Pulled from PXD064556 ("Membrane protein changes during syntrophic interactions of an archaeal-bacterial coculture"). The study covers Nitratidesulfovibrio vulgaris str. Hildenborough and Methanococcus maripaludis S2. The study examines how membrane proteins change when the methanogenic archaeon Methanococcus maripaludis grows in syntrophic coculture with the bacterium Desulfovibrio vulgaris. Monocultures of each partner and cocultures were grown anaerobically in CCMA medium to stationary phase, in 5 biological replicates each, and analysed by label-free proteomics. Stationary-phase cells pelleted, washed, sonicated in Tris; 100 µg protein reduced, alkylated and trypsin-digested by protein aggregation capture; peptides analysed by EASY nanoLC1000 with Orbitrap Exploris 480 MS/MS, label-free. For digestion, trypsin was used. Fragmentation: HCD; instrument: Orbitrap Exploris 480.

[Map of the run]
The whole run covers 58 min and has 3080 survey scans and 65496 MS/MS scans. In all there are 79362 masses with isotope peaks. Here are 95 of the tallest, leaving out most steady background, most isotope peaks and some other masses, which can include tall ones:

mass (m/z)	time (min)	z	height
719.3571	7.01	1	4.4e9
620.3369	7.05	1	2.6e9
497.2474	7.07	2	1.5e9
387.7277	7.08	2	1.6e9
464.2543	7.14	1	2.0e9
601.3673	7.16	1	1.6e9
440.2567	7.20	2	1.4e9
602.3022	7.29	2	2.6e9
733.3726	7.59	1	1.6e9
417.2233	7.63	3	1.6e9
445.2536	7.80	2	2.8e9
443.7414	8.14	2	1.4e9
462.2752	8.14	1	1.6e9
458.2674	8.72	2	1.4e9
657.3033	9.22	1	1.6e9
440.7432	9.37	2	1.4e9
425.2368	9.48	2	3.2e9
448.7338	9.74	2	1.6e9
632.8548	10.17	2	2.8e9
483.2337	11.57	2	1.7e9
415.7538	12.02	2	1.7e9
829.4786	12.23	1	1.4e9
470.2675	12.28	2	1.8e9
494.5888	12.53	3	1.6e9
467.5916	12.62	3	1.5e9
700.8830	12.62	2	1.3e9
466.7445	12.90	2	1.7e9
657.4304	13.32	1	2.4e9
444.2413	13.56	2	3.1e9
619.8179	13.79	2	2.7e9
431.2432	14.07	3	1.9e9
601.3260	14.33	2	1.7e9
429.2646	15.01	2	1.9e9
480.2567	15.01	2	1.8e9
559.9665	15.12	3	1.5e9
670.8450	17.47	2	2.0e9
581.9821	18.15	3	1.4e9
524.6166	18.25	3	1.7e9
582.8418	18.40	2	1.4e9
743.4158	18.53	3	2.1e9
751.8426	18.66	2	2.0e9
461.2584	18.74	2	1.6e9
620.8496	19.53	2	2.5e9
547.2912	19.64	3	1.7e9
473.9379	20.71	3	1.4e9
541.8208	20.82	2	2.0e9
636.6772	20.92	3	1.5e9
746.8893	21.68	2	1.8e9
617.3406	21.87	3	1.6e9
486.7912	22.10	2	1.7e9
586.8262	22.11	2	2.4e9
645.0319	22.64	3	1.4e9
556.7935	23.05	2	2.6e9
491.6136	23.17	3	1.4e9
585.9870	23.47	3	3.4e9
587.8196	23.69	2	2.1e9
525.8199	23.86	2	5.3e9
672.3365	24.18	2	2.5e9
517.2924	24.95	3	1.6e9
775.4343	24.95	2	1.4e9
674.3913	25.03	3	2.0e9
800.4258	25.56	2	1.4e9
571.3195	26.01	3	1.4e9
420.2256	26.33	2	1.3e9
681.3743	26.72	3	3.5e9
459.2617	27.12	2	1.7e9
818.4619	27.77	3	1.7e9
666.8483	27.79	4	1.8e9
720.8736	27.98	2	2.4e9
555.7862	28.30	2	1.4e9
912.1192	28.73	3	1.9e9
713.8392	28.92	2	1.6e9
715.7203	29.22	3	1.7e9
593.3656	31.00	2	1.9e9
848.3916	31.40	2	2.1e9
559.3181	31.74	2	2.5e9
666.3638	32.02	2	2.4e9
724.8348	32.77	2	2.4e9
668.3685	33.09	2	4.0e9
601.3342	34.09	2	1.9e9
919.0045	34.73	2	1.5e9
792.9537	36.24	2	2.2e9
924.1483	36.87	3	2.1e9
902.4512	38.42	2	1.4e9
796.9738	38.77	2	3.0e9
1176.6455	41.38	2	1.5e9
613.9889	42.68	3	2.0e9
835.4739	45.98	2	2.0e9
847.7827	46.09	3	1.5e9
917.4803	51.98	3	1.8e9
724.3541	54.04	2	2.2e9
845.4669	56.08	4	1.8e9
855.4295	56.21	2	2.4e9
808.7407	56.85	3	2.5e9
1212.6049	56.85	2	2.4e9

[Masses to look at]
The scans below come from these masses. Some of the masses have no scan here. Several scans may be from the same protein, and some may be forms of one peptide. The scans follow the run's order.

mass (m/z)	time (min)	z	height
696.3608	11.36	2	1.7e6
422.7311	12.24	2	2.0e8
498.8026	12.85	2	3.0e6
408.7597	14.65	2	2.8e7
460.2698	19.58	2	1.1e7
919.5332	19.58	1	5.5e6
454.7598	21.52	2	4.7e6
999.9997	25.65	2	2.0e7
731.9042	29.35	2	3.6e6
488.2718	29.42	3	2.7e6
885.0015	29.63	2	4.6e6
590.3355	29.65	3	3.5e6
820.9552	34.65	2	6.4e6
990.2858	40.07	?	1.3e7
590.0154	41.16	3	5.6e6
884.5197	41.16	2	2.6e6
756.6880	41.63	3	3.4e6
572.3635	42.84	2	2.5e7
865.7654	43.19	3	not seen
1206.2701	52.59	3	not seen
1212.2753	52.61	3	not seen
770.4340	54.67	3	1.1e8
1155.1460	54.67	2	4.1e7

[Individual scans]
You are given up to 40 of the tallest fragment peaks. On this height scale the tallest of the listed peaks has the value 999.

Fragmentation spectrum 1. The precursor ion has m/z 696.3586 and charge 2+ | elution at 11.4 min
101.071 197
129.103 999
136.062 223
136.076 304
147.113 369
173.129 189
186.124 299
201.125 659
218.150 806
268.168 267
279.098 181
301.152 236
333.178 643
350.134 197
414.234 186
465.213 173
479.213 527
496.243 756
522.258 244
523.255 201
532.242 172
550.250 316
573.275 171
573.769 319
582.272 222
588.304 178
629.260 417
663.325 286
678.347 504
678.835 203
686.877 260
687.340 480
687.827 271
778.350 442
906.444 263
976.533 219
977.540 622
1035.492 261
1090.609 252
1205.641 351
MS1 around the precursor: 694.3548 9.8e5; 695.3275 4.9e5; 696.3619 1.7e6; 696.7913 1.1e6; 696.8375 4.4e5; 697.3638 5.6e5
What each peak is: no ion series assigned
Sequences that fit: not identified

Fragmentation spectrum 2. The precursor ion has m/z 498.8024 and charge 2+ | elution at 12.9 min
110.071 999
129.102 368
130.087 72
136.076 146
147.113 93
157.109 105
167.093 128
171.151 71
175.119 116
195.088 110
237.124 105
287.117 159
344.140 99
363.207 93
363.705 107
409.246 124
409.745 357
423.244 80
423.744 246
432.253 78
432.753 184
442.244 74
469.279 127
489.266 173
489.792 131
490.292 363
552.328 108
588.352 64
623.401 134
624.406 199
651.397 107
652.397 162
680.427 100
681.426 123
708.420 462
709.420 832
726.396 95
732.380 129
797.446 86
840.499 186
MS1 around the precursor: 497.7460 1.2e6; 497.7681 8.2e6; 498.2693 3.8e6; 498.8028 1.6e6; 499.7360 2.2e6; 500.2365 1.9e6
What each peak is: y1-H2O = 157.11, y1 = 175.12, y6-NH3(2+) = 363.71, parent-H2O(2+) = 489.79, parent-NH3(2+) = 490.29, y7 = 840.50
Sequences that fit:
1. RPIELVNR: 0.90

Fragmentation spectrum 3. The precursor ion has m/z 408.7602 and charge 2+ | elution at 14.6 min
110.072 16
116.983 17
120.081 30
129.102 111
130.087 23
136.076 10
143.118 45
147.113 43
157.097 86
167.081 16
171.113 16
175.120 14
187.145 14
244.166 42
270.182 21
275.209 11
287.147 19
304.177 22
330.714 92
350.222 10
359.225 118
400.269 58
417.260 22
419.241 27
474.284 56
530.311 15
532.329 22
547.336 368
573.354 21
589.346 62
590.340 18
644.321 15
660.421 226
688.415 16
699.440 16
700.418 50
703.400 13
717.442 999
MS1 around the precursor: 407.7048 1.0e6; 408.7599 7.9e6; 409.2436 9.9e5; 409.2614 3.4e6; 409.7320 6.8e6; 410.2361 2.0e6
What each peak is: imm. F = 120.08, a2 = 129.10, y1-NH3 = 130.09, internal GL-CO = 143.12, y1 = 147.11, b2 = 157.10, internal GL = 171.11, y2 = 244.17, b3 = 270.18, internal FR = 304.18, y5(2+) = 330.71, y6(2+) = 359.23, y3 = 400.27, internal LFR = 417.26, internal GLFR = 474.28, y4-NH3 = 530.31, y4 = 547.34, b5 = 573.35, y5 = 660.42, y6-NH3 = 700.42, y6 = 717.44
Sequences that fit:
1. VGLFRPK: 0.99

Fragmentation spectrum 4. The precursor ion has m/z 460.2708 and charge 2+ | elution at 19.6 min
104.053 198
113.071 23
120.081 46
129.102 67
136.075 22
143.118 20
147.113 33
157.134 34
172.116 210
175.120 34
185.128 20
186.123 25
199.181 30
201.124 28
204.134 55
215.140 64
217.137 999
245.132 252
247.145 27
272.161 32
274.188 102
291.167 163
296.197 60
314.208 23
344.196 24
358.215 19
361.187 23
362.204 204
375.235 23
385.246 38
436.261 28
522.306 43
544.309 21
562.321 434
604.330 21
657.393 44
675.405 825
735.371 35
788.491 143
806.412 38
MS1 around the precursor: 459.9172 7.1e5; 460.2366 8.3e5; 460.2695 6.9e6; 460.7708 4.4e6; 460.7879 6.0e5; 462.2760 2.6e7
What each peak is: imm. M = 104.05, y1-H2O = 129.10, y1 = 147.11, y2-H2O = 186.12, internal TV = 201.12, y2 = 204.13, internal IT = 215.14, a2 = 217.14, b2 = 245.13, internal TVA = 272.16, y3 = 291.17, internal ITV-H2O = 296.20, internal ITV = 314.21, y4-H2O = 344.20, b3 = 358.22, y4 = 362.20, internal ITVA = 385.25, y6-H2O = 544.31, y6 = 562.32, y7-H2O = 657.39, y7 = 675.41, y8 = 788.49
Sequences that fit:
1. MIITVASGK: 0.99

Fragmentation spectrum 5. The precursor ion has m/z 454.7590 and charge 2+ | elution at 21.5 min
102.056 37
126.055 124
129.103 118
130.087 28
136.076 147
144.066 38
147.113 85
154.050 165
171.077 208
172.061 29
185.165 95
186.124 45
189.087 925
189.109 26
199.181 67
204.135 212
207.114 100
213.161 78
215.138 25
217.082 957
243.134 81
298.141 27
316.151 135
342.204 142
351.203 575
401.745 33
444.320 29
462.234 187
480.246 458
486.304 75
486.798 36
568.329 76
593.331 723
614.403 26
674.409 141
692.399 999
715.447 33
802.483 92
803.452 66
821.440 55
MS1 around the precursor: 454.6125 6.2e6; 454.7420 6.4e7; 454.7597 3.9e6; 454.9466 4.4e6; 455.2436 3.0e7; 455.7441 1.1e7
What each peak is: imm. E = 102.06, y1-H2O = 129.10, y1-NH3 = 130.09, imm. Y = 136.08, y1 = 147.11, a2 = 207.11, y4 = 444.32, y6 = 674.41
Sequences that fit:
1. AYTELALK: 0.80
Probably co-isolated: SEVIEFGK, 2+, precursor 454.74. Ions: y2 = 204.14, b2 = 217.08, b3 = 316.15, y3 = 351.20, y4 = 480.25, y5 = 593.33, y6 = 692.40, y7 = 821.44

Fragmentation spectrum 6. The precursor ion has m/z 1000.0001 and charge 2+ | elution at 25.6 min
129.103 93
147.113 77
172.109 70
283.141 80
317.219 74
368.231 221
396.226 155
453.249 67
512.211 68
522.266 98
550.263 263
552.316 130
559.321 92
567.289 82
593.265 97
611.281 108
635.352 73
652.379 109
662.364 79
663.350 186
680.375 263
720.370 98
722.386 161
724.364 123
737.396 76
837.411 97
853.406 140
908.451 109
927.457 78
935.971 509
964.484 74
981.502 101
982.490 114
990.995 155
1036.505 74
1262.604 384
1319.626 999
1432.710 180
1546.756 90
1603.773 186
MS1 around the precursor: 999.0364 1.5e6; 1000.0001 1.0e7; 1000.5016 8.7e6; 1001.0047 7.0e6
What each peak is: y1-H2O = 129.10, y1 = 147.11, b4 = 283.14, y3 = 317.22, a5 = 368.23, b5 = 396.23, b6 = 453.25, b7-NH3 = 550.26, internal PGLGNI = 552.32, y5 = 559.32, b7 = 567.29, a8 = 652.38, b8-H2O = 662.36, b8-NH3 = 663.35, b8 = 680.38, b9-NH3 = 720.37, y6 = 722.39, b9 = 737.40, y7 = 837.41, y8 = 908.45, y18-NH3(2+) = 927.46, y18(2+) = 935.97, y19(2+) = 964.48, parent-H2O(2+) = 991.00, y9 = 1036.51, y11 = 1262.60, y12 = 1319.63, y13 = 1432.71, y14 = 1546.76, y15 = 1603.77
Sequences that fit:
1. AGPGLGNIGPEQADYNQAVK: 0.99

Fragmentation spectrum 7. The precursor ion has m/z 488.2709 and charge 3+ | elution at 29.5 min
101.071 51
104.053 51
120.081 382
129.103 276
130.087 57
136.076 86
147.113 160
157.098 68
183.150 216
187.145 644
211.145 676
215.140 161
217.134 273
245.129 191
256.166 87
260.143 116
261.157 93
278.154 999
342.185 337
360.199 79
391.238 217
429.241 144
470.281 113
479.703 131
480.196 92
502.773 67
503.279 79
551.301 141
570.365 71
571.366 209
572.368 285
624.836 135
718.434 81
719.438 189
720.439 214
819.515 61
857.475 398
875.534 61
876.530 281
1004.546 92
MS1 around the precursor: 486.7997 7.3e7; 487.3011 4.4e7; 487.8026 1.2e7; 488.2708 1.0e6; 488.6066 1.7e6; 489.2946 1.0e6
What each peak is: imm. F = 120.08, y1-H2O = 129.10, y1-NH3 = 130.09, y1 = 147.11, a2 = 187.15, b2 = 215.14, y2 = 261.16, internal PFP = 342.19, y7(2+) = 429.24, y8(2+) = 502.77, y4 = 503.28, y9(2+) = 551.30, y10(2+) = 624.84, y7 = 857.48, y8 = 1004.55
Sequences that fit:
1. TLFPFPEKELNK: 0.99

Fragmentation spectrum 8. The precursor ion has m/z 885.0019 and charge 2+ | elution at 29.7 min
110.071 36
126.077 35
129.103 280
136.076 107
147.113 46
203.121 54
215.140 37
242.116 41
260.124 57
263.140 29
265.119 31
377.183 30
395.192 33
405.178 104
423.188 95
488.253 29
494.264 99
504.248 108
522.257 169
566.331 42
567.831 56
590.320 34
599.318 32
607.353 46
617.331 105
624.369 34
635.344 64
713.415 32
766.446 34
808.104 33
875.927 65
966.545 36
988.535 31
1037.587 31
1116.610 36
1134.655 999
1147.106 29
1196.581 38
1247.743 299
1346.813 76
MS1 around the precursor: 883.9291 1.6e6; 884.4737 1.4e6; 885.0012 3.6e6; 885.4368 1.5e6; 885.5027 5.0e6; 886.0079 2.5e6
What each peak is: y1-H2O = 129.10, imm. Y = 136.08, y1 = 147.11, b3-H2O = 242.12, b3 = 260.12, internal YV = 263.14, internal TY = 265.12, a4 = 395.19, b4-H2O = 405.18, b4 = 423.19, a5 = 494.26, b5-H2O = 504.25, b5 = 522.26, y5 = 566.33, y11(2+) = 567.83, b6-H2O = 617.33, y12(2+) = 624.37, b6 = 635.34, y7 = 766.45, y10 = 1037.59, y11 = 1134.66, y12 = 1247.74, y13 = 1346.81
Sequences that fit:
1. TGTYVLPASLSIAGYKK: 0.99

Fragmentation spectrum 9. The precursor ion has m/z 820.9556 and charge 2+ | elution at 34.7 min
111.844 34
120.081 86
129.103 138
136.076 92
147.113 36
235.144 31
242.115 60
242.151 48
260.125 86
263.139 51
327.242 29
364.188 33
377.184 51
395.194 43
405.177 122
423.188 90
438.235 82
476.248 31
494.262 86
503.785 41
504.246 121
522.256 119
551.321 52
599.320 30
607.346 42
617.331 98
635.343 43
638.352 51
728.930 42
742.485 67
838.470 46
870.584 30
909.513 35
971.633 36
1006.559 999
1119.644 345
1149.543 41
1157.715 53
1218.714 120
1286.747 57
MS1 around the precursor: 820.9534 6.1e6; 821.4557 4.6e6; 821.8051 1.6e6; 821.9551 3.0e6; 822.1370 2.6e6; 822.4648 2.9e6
Compared with scan 8, the neutral mass is about 128.09 Da lighter. Shared peaks include that scan's b3, b4, b5, b6 and y1. Moved by the same mass, divided by the ion's charge: scan 8's y5 to 438.24 (y4 here), y7 to 638.35 (y6 here), y10 to 909.51 (y9 here), y11 to 1006.56 (y10 here), y11(2+) to 503.79 (y10(2+) here).
What each peak is: y1-H2O = 129.10, imm. Y = 136.08, y1 = 147.11, internal YV-CO = 235.14, b3-H2O = 242.12, internal IAG = 242.15, b3 = 260.13, internal YV = 263.14, internal TYV = 364.19, a4 = 395.19, b4-H2O = 405.18, b4 = 423.19, y4 = 438.24, a5 = 494.26, y10(2+) = 503.79, b5-H2O = 504.25, b5 = 522.26, y5 = 551.32, a6 = 607.35, b6-H2O = 617.33, b6 = 635.34, y6 = 638.35, y8 = 838.47, y9 = 909.51, y10 = 1006.56, y11 = 1119.64, y12 = 1218.71
Sequences that fit:
1. TGTYVLPASLSIAGYK: 0.99

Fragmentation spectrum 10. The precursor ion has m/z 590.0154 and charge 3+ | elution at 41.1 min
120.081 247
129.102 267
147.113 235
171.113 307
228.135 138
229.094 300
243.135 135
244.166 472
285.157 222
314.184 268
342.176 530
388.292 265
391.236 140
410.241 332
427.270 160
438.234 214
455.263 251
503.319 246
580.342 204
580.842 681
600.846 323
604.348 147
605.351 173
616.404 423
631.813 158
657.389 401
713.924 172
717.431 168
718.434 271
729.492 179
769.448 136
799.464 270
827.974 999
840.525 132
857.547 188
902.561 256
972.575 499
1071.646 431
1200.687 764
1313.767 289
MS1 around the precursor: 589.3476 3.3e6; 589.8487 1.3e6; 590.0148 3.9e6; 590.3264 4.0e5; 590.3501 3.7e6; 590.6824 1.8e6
What each peak is: y1-H2O = 129.10, y1 = 147.11, b2 = 171.11, b3 = 228.14, internal GGN = 229.09, internal IE = 243.14, internal GNL = 285.16, a4 = 314.18, b4 = 342.18, y3 = 388.29, a5 = 427.27, b5-NH3 = 438.23, b5 = 455.26, y4 = 503.32, y10(2+) = 600.85, y5 = 616.40, y11(2+) = 657.39, y12(2+) = 713.92, y6 = 729.49, y14(2+) = 799.46, y15(2+) = 827.97, y7-NH3 = 840.53, y7 = 857.55, y8 = 972.58, y9 = 1071.65, y10 = 1200.69, y11 = 1313.77
Sequences that fit:
1. LGGNLIEVDQILDKIK: 0.99

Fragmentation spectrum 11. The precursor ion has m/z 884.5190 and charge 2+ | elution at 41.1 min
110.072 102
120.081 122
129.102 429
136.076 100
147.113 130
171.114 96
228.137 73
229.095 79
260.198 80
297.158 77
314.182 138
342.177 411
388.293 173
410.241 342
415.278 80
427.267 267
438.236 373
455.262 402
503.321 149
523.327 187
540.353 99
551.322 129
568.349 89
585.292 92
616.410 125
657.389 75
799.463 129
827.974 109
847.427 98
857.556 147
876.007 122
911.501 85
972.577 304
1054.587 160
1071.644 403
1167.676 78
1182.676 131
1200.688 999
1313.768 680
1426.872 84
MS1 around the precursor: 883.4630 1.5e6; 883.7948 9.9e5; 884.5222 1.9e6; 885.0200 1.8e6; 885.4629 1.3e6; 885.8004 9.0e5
Same neutral mass as scan 10, at another charge and at about the same time. Recurring here: that scan's y7, y8, y9, y10, y11, y11(2+), y14(2+) and y15(2+).
What each peak is: y1-H2O = 129.10, y1 = 147.11, b2 = 171.11, b3 = 228.14, internal GGN = 229.10, y2 = 260.20, a4 = 314.18, b4 = 342.18, y3 = 388.29, a5 = 427.27, b5-NH3 = 438.24, b5 = 455.26, y4 = 503.32, a6 = 540.35, b6-NH3 = 551.32, b6 = 568.35, y5 = 616.41, y11(2+) = 657.39, y14(2+) = 799.46, y15(2+) = 827.97, y7 = 857.56, parent-NH3(2+) = 876.01, b9 = 911.50, y8 = 972.58, y9 = 1071.64, y10-H2O = 1182.68, y10 = 1200.69, y11 = 1313.77, y12 = 1426.87
Sequences that fit:
1. LGGNLIEVDQILDKIK: 0.99

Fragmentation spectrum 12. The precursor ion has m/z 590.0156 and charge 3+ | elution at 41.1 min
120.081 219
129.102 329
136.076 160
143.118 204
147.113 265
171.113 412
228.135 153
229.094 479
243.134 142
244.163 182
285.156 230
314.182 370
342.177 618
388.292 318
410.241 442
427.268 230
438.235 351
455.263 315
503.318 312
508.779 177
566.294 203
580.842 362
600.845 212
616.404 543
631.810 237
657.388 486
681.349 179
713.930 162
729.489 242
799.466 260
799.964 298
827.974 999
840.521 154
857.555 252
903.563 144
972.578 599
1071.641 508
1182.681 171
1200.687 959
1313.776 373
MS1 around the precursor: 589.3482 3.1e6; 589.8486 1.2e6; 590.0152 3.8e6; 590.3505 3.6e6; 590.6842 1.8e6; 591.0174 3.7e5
The same precursor as scan 10 and at about the same time. Recurring here: scan 10's y9, y10, y10(2+), y11, y11(2+), y12(2+), y14(2+) and y15(2+).
What each peak is: y1-H2O = 129.10, a2 = 143.12, y1 = 147.11, b2 = 171.11, b3 = 228.14, internal GGN = 229.09, internal IE = 243.13, internal GNL = 285.16, a4 = 314.18, b4 = 342.18, y3 = 388.29, a5 = 427.27, b5-NH3 = 438.24, b5 = 455.26, y4 = 503.32, y10(2+) = 600.85, y5 = 616.40, y11(2+) = 657.39, y12(2+) = 713.93, y6 = 729.49, y14(2+) = 799.47, y14(2+) isotope = 799.96, y15(2+) = 827.97, y7-NH3 = 840.52, y7 = 857.56, y8 = 972.58, y9 = 1071.64, y10-H2O = 1182.68, y10 = 1200.69, y11 = 1313.78
Sequences that fit:
1. LGGNLIEVDQILDKIK: 0.99

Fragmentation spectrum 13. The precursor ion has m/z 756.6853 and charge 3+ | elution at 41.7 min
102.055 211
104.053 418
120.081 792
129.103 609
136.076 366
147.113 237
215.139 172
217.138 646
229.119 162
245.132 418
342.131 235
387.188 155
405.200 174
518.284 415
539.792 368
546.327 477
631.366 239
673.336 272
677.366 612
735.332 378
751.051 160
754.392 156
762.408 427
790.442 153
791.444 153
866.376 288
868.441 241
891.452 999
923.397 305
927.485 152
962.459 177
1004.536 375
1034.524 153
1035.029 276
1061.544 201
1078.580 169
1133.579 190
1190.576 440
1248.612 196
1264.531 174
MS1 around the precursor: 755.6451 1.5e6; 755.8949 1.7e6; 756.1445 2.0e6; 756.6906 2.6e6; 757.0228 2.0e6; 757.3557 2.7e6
What each peak is: imm. E = 102.06, imm. M = 104.05, imm. F = 120.08, y1-H2O = 129.10, y1 = 147.11, internal MI-CO = 217.14, internal MI = 245.13, internal PDE = 342.13, y3-H2O = 387.19, y3 = 405.20, y4 = 518.28, y5 = 631.37, y11(2+) = 673.34, b7 = 735.33, y6 = 762.41, b8 = 866.38, y7 = 891.45, b9 = 923.40, y8 = 1004.54, y9 = 1133.58, y10 = 1248.61, b12 = 1264.53
Sequences that fit:
1. TGKDFGEMGPDEIEMILEEK: 0.99

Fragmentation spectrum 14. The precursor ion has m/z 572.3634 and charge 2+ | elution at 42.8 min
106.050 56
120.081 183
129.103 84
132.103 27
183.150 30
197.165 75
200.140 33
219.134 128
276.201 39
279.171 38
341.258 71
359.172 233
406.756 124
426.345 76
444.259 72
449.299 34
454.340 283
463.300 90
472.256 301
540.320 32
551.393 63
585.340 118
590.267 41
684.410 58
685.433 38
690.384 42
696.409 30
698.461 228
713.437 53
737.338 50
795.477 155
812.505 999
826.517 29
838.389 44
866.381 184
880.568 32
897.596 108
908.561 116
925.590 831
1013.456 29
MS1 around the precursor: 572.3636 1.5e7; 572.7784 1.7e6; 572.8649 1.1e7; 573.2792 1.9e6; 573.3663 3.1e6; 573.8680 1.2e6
What each peak is: no ion series assigned
Sequences that fit: none found

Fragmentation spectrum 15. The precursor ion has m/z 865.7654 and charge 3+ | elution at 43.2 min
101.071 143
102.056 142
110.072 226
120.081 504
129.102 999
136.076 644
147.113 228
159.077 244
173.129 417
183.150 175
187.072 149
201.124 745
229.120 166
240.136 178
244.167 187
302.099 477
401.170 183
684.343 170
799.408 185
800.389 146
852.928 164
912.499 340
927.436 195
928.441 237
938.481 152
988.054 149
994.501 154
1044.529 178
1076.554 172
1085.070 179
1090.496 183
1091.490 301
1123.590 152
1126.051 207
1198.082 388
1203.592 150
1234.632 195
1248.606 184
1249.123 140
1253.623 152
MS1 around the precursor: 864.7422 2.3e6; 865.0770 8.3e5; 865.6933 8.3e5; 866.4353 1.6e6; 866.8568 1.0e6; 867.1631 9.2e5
What each peak is: no ion series assigned
Sequences that fit: no reliable match

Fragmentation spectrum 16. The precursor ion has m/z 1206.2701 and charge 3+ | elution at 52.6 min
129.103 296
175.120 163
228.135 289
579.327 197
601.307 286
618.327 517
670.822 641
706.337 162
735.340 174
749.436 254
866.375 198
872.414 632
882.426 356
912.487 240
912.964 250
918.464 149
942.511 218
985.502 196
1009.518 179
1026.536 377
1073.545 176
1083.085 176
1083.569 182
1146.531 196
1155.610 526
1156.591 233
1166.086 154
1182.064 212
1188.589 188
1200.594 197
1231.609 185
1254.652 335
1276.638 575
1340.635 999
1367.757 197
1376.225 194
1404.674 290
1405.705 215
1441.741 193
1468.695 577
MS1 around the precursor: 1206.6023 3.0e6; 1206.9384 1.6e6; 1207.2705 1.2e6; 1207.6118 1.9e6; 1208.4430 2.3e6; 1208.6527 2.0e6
What each peak is: y1 = 175.12, b7 = 735.34, b8 = 866.38, y7 = 872.41, y8 = 985.50, y10 = 1155.61, b21(2+) = 1182.06, parent-NH3(3+) = 1200.59, b22(2+) = 1231.61, y11 = 1254.65, y12 = 1367.76, y24(2+) = 1376.23, y25(2+) = 1441.74
Sequences that fit:
1. TGKDFGEMGPDEIEMILEEKIVGLIPEDENIR: 0.90

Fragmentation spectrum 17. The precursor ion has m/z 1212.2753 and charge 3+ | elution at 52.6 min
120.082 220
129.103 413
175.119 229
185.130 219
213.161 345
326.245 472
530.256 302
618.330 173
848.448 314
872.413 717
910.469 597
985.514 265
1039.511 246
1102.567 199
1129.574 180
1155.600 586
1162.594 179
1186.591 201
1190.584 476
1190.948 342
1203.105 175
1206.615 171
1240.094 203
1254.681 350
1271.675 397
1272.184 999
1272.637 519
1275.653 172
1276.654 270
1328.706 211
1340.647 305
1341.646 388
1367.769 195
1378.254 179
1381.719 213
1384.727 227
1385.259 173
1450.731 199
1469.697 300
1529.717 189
What each peak is: imm. F = 120.08, y1 = 175.12, y7 = 872.41, y8 = 985.51, y10 = 1155.60, y11 = 1254.68, y12 = 1367.77
Sequences that fit:
1. TGKDFGEM(+15.99)GPDEIEMILEEKIVGLIPEDENIR selected as M+2: 0.40
2. TGKDFGEMGPDEIEM(+15.99)ILEEKIVGLIPEDENIR selected as M+2: 0.20

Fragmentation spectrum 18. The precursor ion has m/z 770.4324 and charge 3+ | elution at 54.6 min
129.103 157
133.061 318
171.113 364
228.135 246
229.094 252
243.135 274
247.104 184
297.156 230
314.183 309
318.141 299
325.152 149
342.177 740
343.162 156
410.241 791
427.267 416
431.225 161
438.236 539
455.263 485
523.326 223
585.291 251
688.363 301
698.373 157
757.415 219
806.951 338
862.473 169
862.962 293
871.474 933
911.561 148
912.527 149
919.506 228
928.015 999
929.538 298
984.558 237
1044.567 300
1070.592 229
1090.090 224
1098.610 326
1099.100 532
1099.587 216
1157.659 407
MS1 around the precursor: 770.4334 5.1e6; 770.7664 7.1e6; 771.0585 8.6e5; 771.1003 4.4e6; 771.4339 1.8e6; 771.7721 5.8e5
Compared with scan 12, the neutral mass is about 541.25 Da heavier. The peaks in common include that scan's b2, b3, b4 and b5. Shifted by that mass, divided by the ion's charge: that scan's y1 to 688.36 (y7 here), y3 to 929.54 (y9 here), y4 to 1044.57 (y10 here), y5 to 1157.66 (y11 here), y10(2+) to 871.47 (y16(2+) here).
What each peak is: y1 = 133.06, b2 = 171.11, b3 = 228.14, y3-H2O = 229.09, internal IE = 243.14, y3 = 247.10, a4 = 314.18, y4 = 318.14, b4-NH3 = 325.15, b4 = 342.18, internal VDQ = 343.16, a5 = 427.27, y5 = 431.23, b5-NH3 = 438.24, b5 = 455.26, y7 = 688.36, y14(2+) = 757.42, y15(2+) = 806.95, y16-H2O(2+) = 862.47, y16-NH3(2+) = 862.96, y16(2+) = 871.47, y17-NH3(2+) = 919.51, y17(2+) = 928.02, y9 = 929.54, y18(2+) = 984.56, y10 = 1044.57, y21-NH3(2+) = 1090.09, y21(2+) = 1098.61, y11 = 1157.66
Sequences that fit:
1. LGGNLIEVDQILDKIKEIAGGN: 0.99

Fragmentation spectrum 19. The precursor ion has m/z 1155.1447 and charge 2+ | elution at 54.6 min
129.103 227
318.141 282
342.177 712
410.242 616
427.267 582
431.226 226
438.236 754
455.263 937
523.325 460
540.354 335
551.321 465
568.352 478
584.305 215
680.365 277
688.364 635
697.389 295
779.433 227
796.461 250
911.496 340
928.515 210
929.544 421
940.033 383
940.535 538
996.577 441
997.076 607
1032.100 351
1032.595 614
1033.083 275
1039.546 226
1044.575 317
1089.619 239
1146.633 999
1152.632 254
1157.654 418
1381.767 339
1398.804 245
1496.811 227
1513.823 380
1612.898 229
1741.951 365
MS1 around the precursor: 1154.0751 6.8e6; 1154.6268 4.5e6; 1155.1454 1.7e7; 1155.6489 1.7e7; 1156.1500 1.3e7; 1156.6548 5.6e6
The same neutral mass as scan 18, at another charge and at about the same time. Shared peaks include scan 18's b4, b5, y4, y5, y7, y9, y10 and y11.
What each peak is: y4 = 318.14, b4 = 342.18, a5 = 427.27, y5 = 431.23, b5-NH3 = 438.24, b5 = 455.26, a6 = 540.35, b6-NH3 = 551.32, b6 = 568.35, b7-NH3 = 680.37, y7 = 688.36, b7 = 697.39, b8-NH3 = 779.43, b8 = 796.46, b9 = 911.50, y9 = 929.54, b17(2+) = 940.03, b17(2+) isotope = 940.54, b18(2+) = 996.58, b18(2+) isotope = 997.08, b19(2+) = 1032.10, b19(2+) isotope = 1032.60, b10 = 1039.55, y10 = 1044.58, parent-NH3(2+) = 1146.63, b11 = 1152.63, y11 = 1157.65, y13-NH3 = 1381.77, y13 = 1398.80, y14-NH3 = 1496.81, y14 = 1513.82, y15 = 1612.90, y16 = 1741.95
Sequences that fit:
1. LGGNLIEVDQILDKIKEIAGGN: 0.99

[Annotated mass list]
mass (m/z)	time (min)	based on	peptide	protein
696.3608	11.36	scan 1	unlabelled	-
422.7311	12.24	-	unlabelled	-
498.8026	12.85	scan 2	RPIELVNR	vorB
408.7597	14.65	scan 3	VGLFRPK	vorB
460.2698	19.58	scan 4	MIITVASGK	minD
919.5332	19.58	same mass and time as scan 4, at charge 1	MIITVASGK	minD
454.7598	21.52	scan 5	AYTELALK (uncertain)	minD, if the peptide is right
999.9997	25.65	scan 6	AGPGLGNIGPEQADYNQAVK	vorB
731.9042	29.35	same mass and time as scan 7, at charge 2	TLFPFPEKELNK	vorB
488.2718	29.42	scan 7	TLFPFPEKELNK	vorB
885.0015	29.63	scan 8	TGTYVLPASLSIAGYKK	minD
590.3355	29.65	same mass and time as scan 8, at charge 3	TGTYVLPASLSIAGYKK	minD
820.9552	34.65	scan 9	TGTYVLPASLSIAGYK	minD
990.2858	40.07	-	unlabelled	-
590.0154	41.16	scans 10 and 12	LGGNLIEVDQILDKIK	vorB
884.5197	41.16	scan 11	LGGNLIEVDQILDKIK	vorB
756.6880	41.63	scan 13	TGKDFGEMGPDEIEMILEEK	minD
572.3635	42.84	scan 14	unlabelled	-
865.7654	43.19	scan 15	unlabelled	-
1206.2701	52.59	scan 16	TGKDFGEMGPDEIEMILEEKIVGLIPEDENIR	minD
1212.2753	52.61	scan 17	TGKDFGEM(+15.99)GPDEIEMILEEKIVGLIPEDENIR selected as M+2 (only a guess)	minD, if the peptide is right
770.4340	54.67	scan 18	LGGNLIEVDQILDKIKEIAGGN	vorB
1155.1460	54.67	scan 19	LGGNLIEVDQILDKIKEIAGGN	vorB

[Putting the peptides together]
- Scans 2, 3, 6, 7, 10, 11, 12, 18 and 19: 6 peptides of 2-oxoisovalerate oxidoreductase subunit beta (vorB, Q6LXS6). These scans cover residues 107-126, 274-292 and 322-351 of its 351 residues.
- Scans 4, 8, 9, 13 and 16: 5 peptides of Septum formation inhibitor-activating ATPase (minD, Q6LY48). These scans cover residues 1-9, 76-92 and 170-201 of its 262 residues. Scans 5 and 17 may belong here too.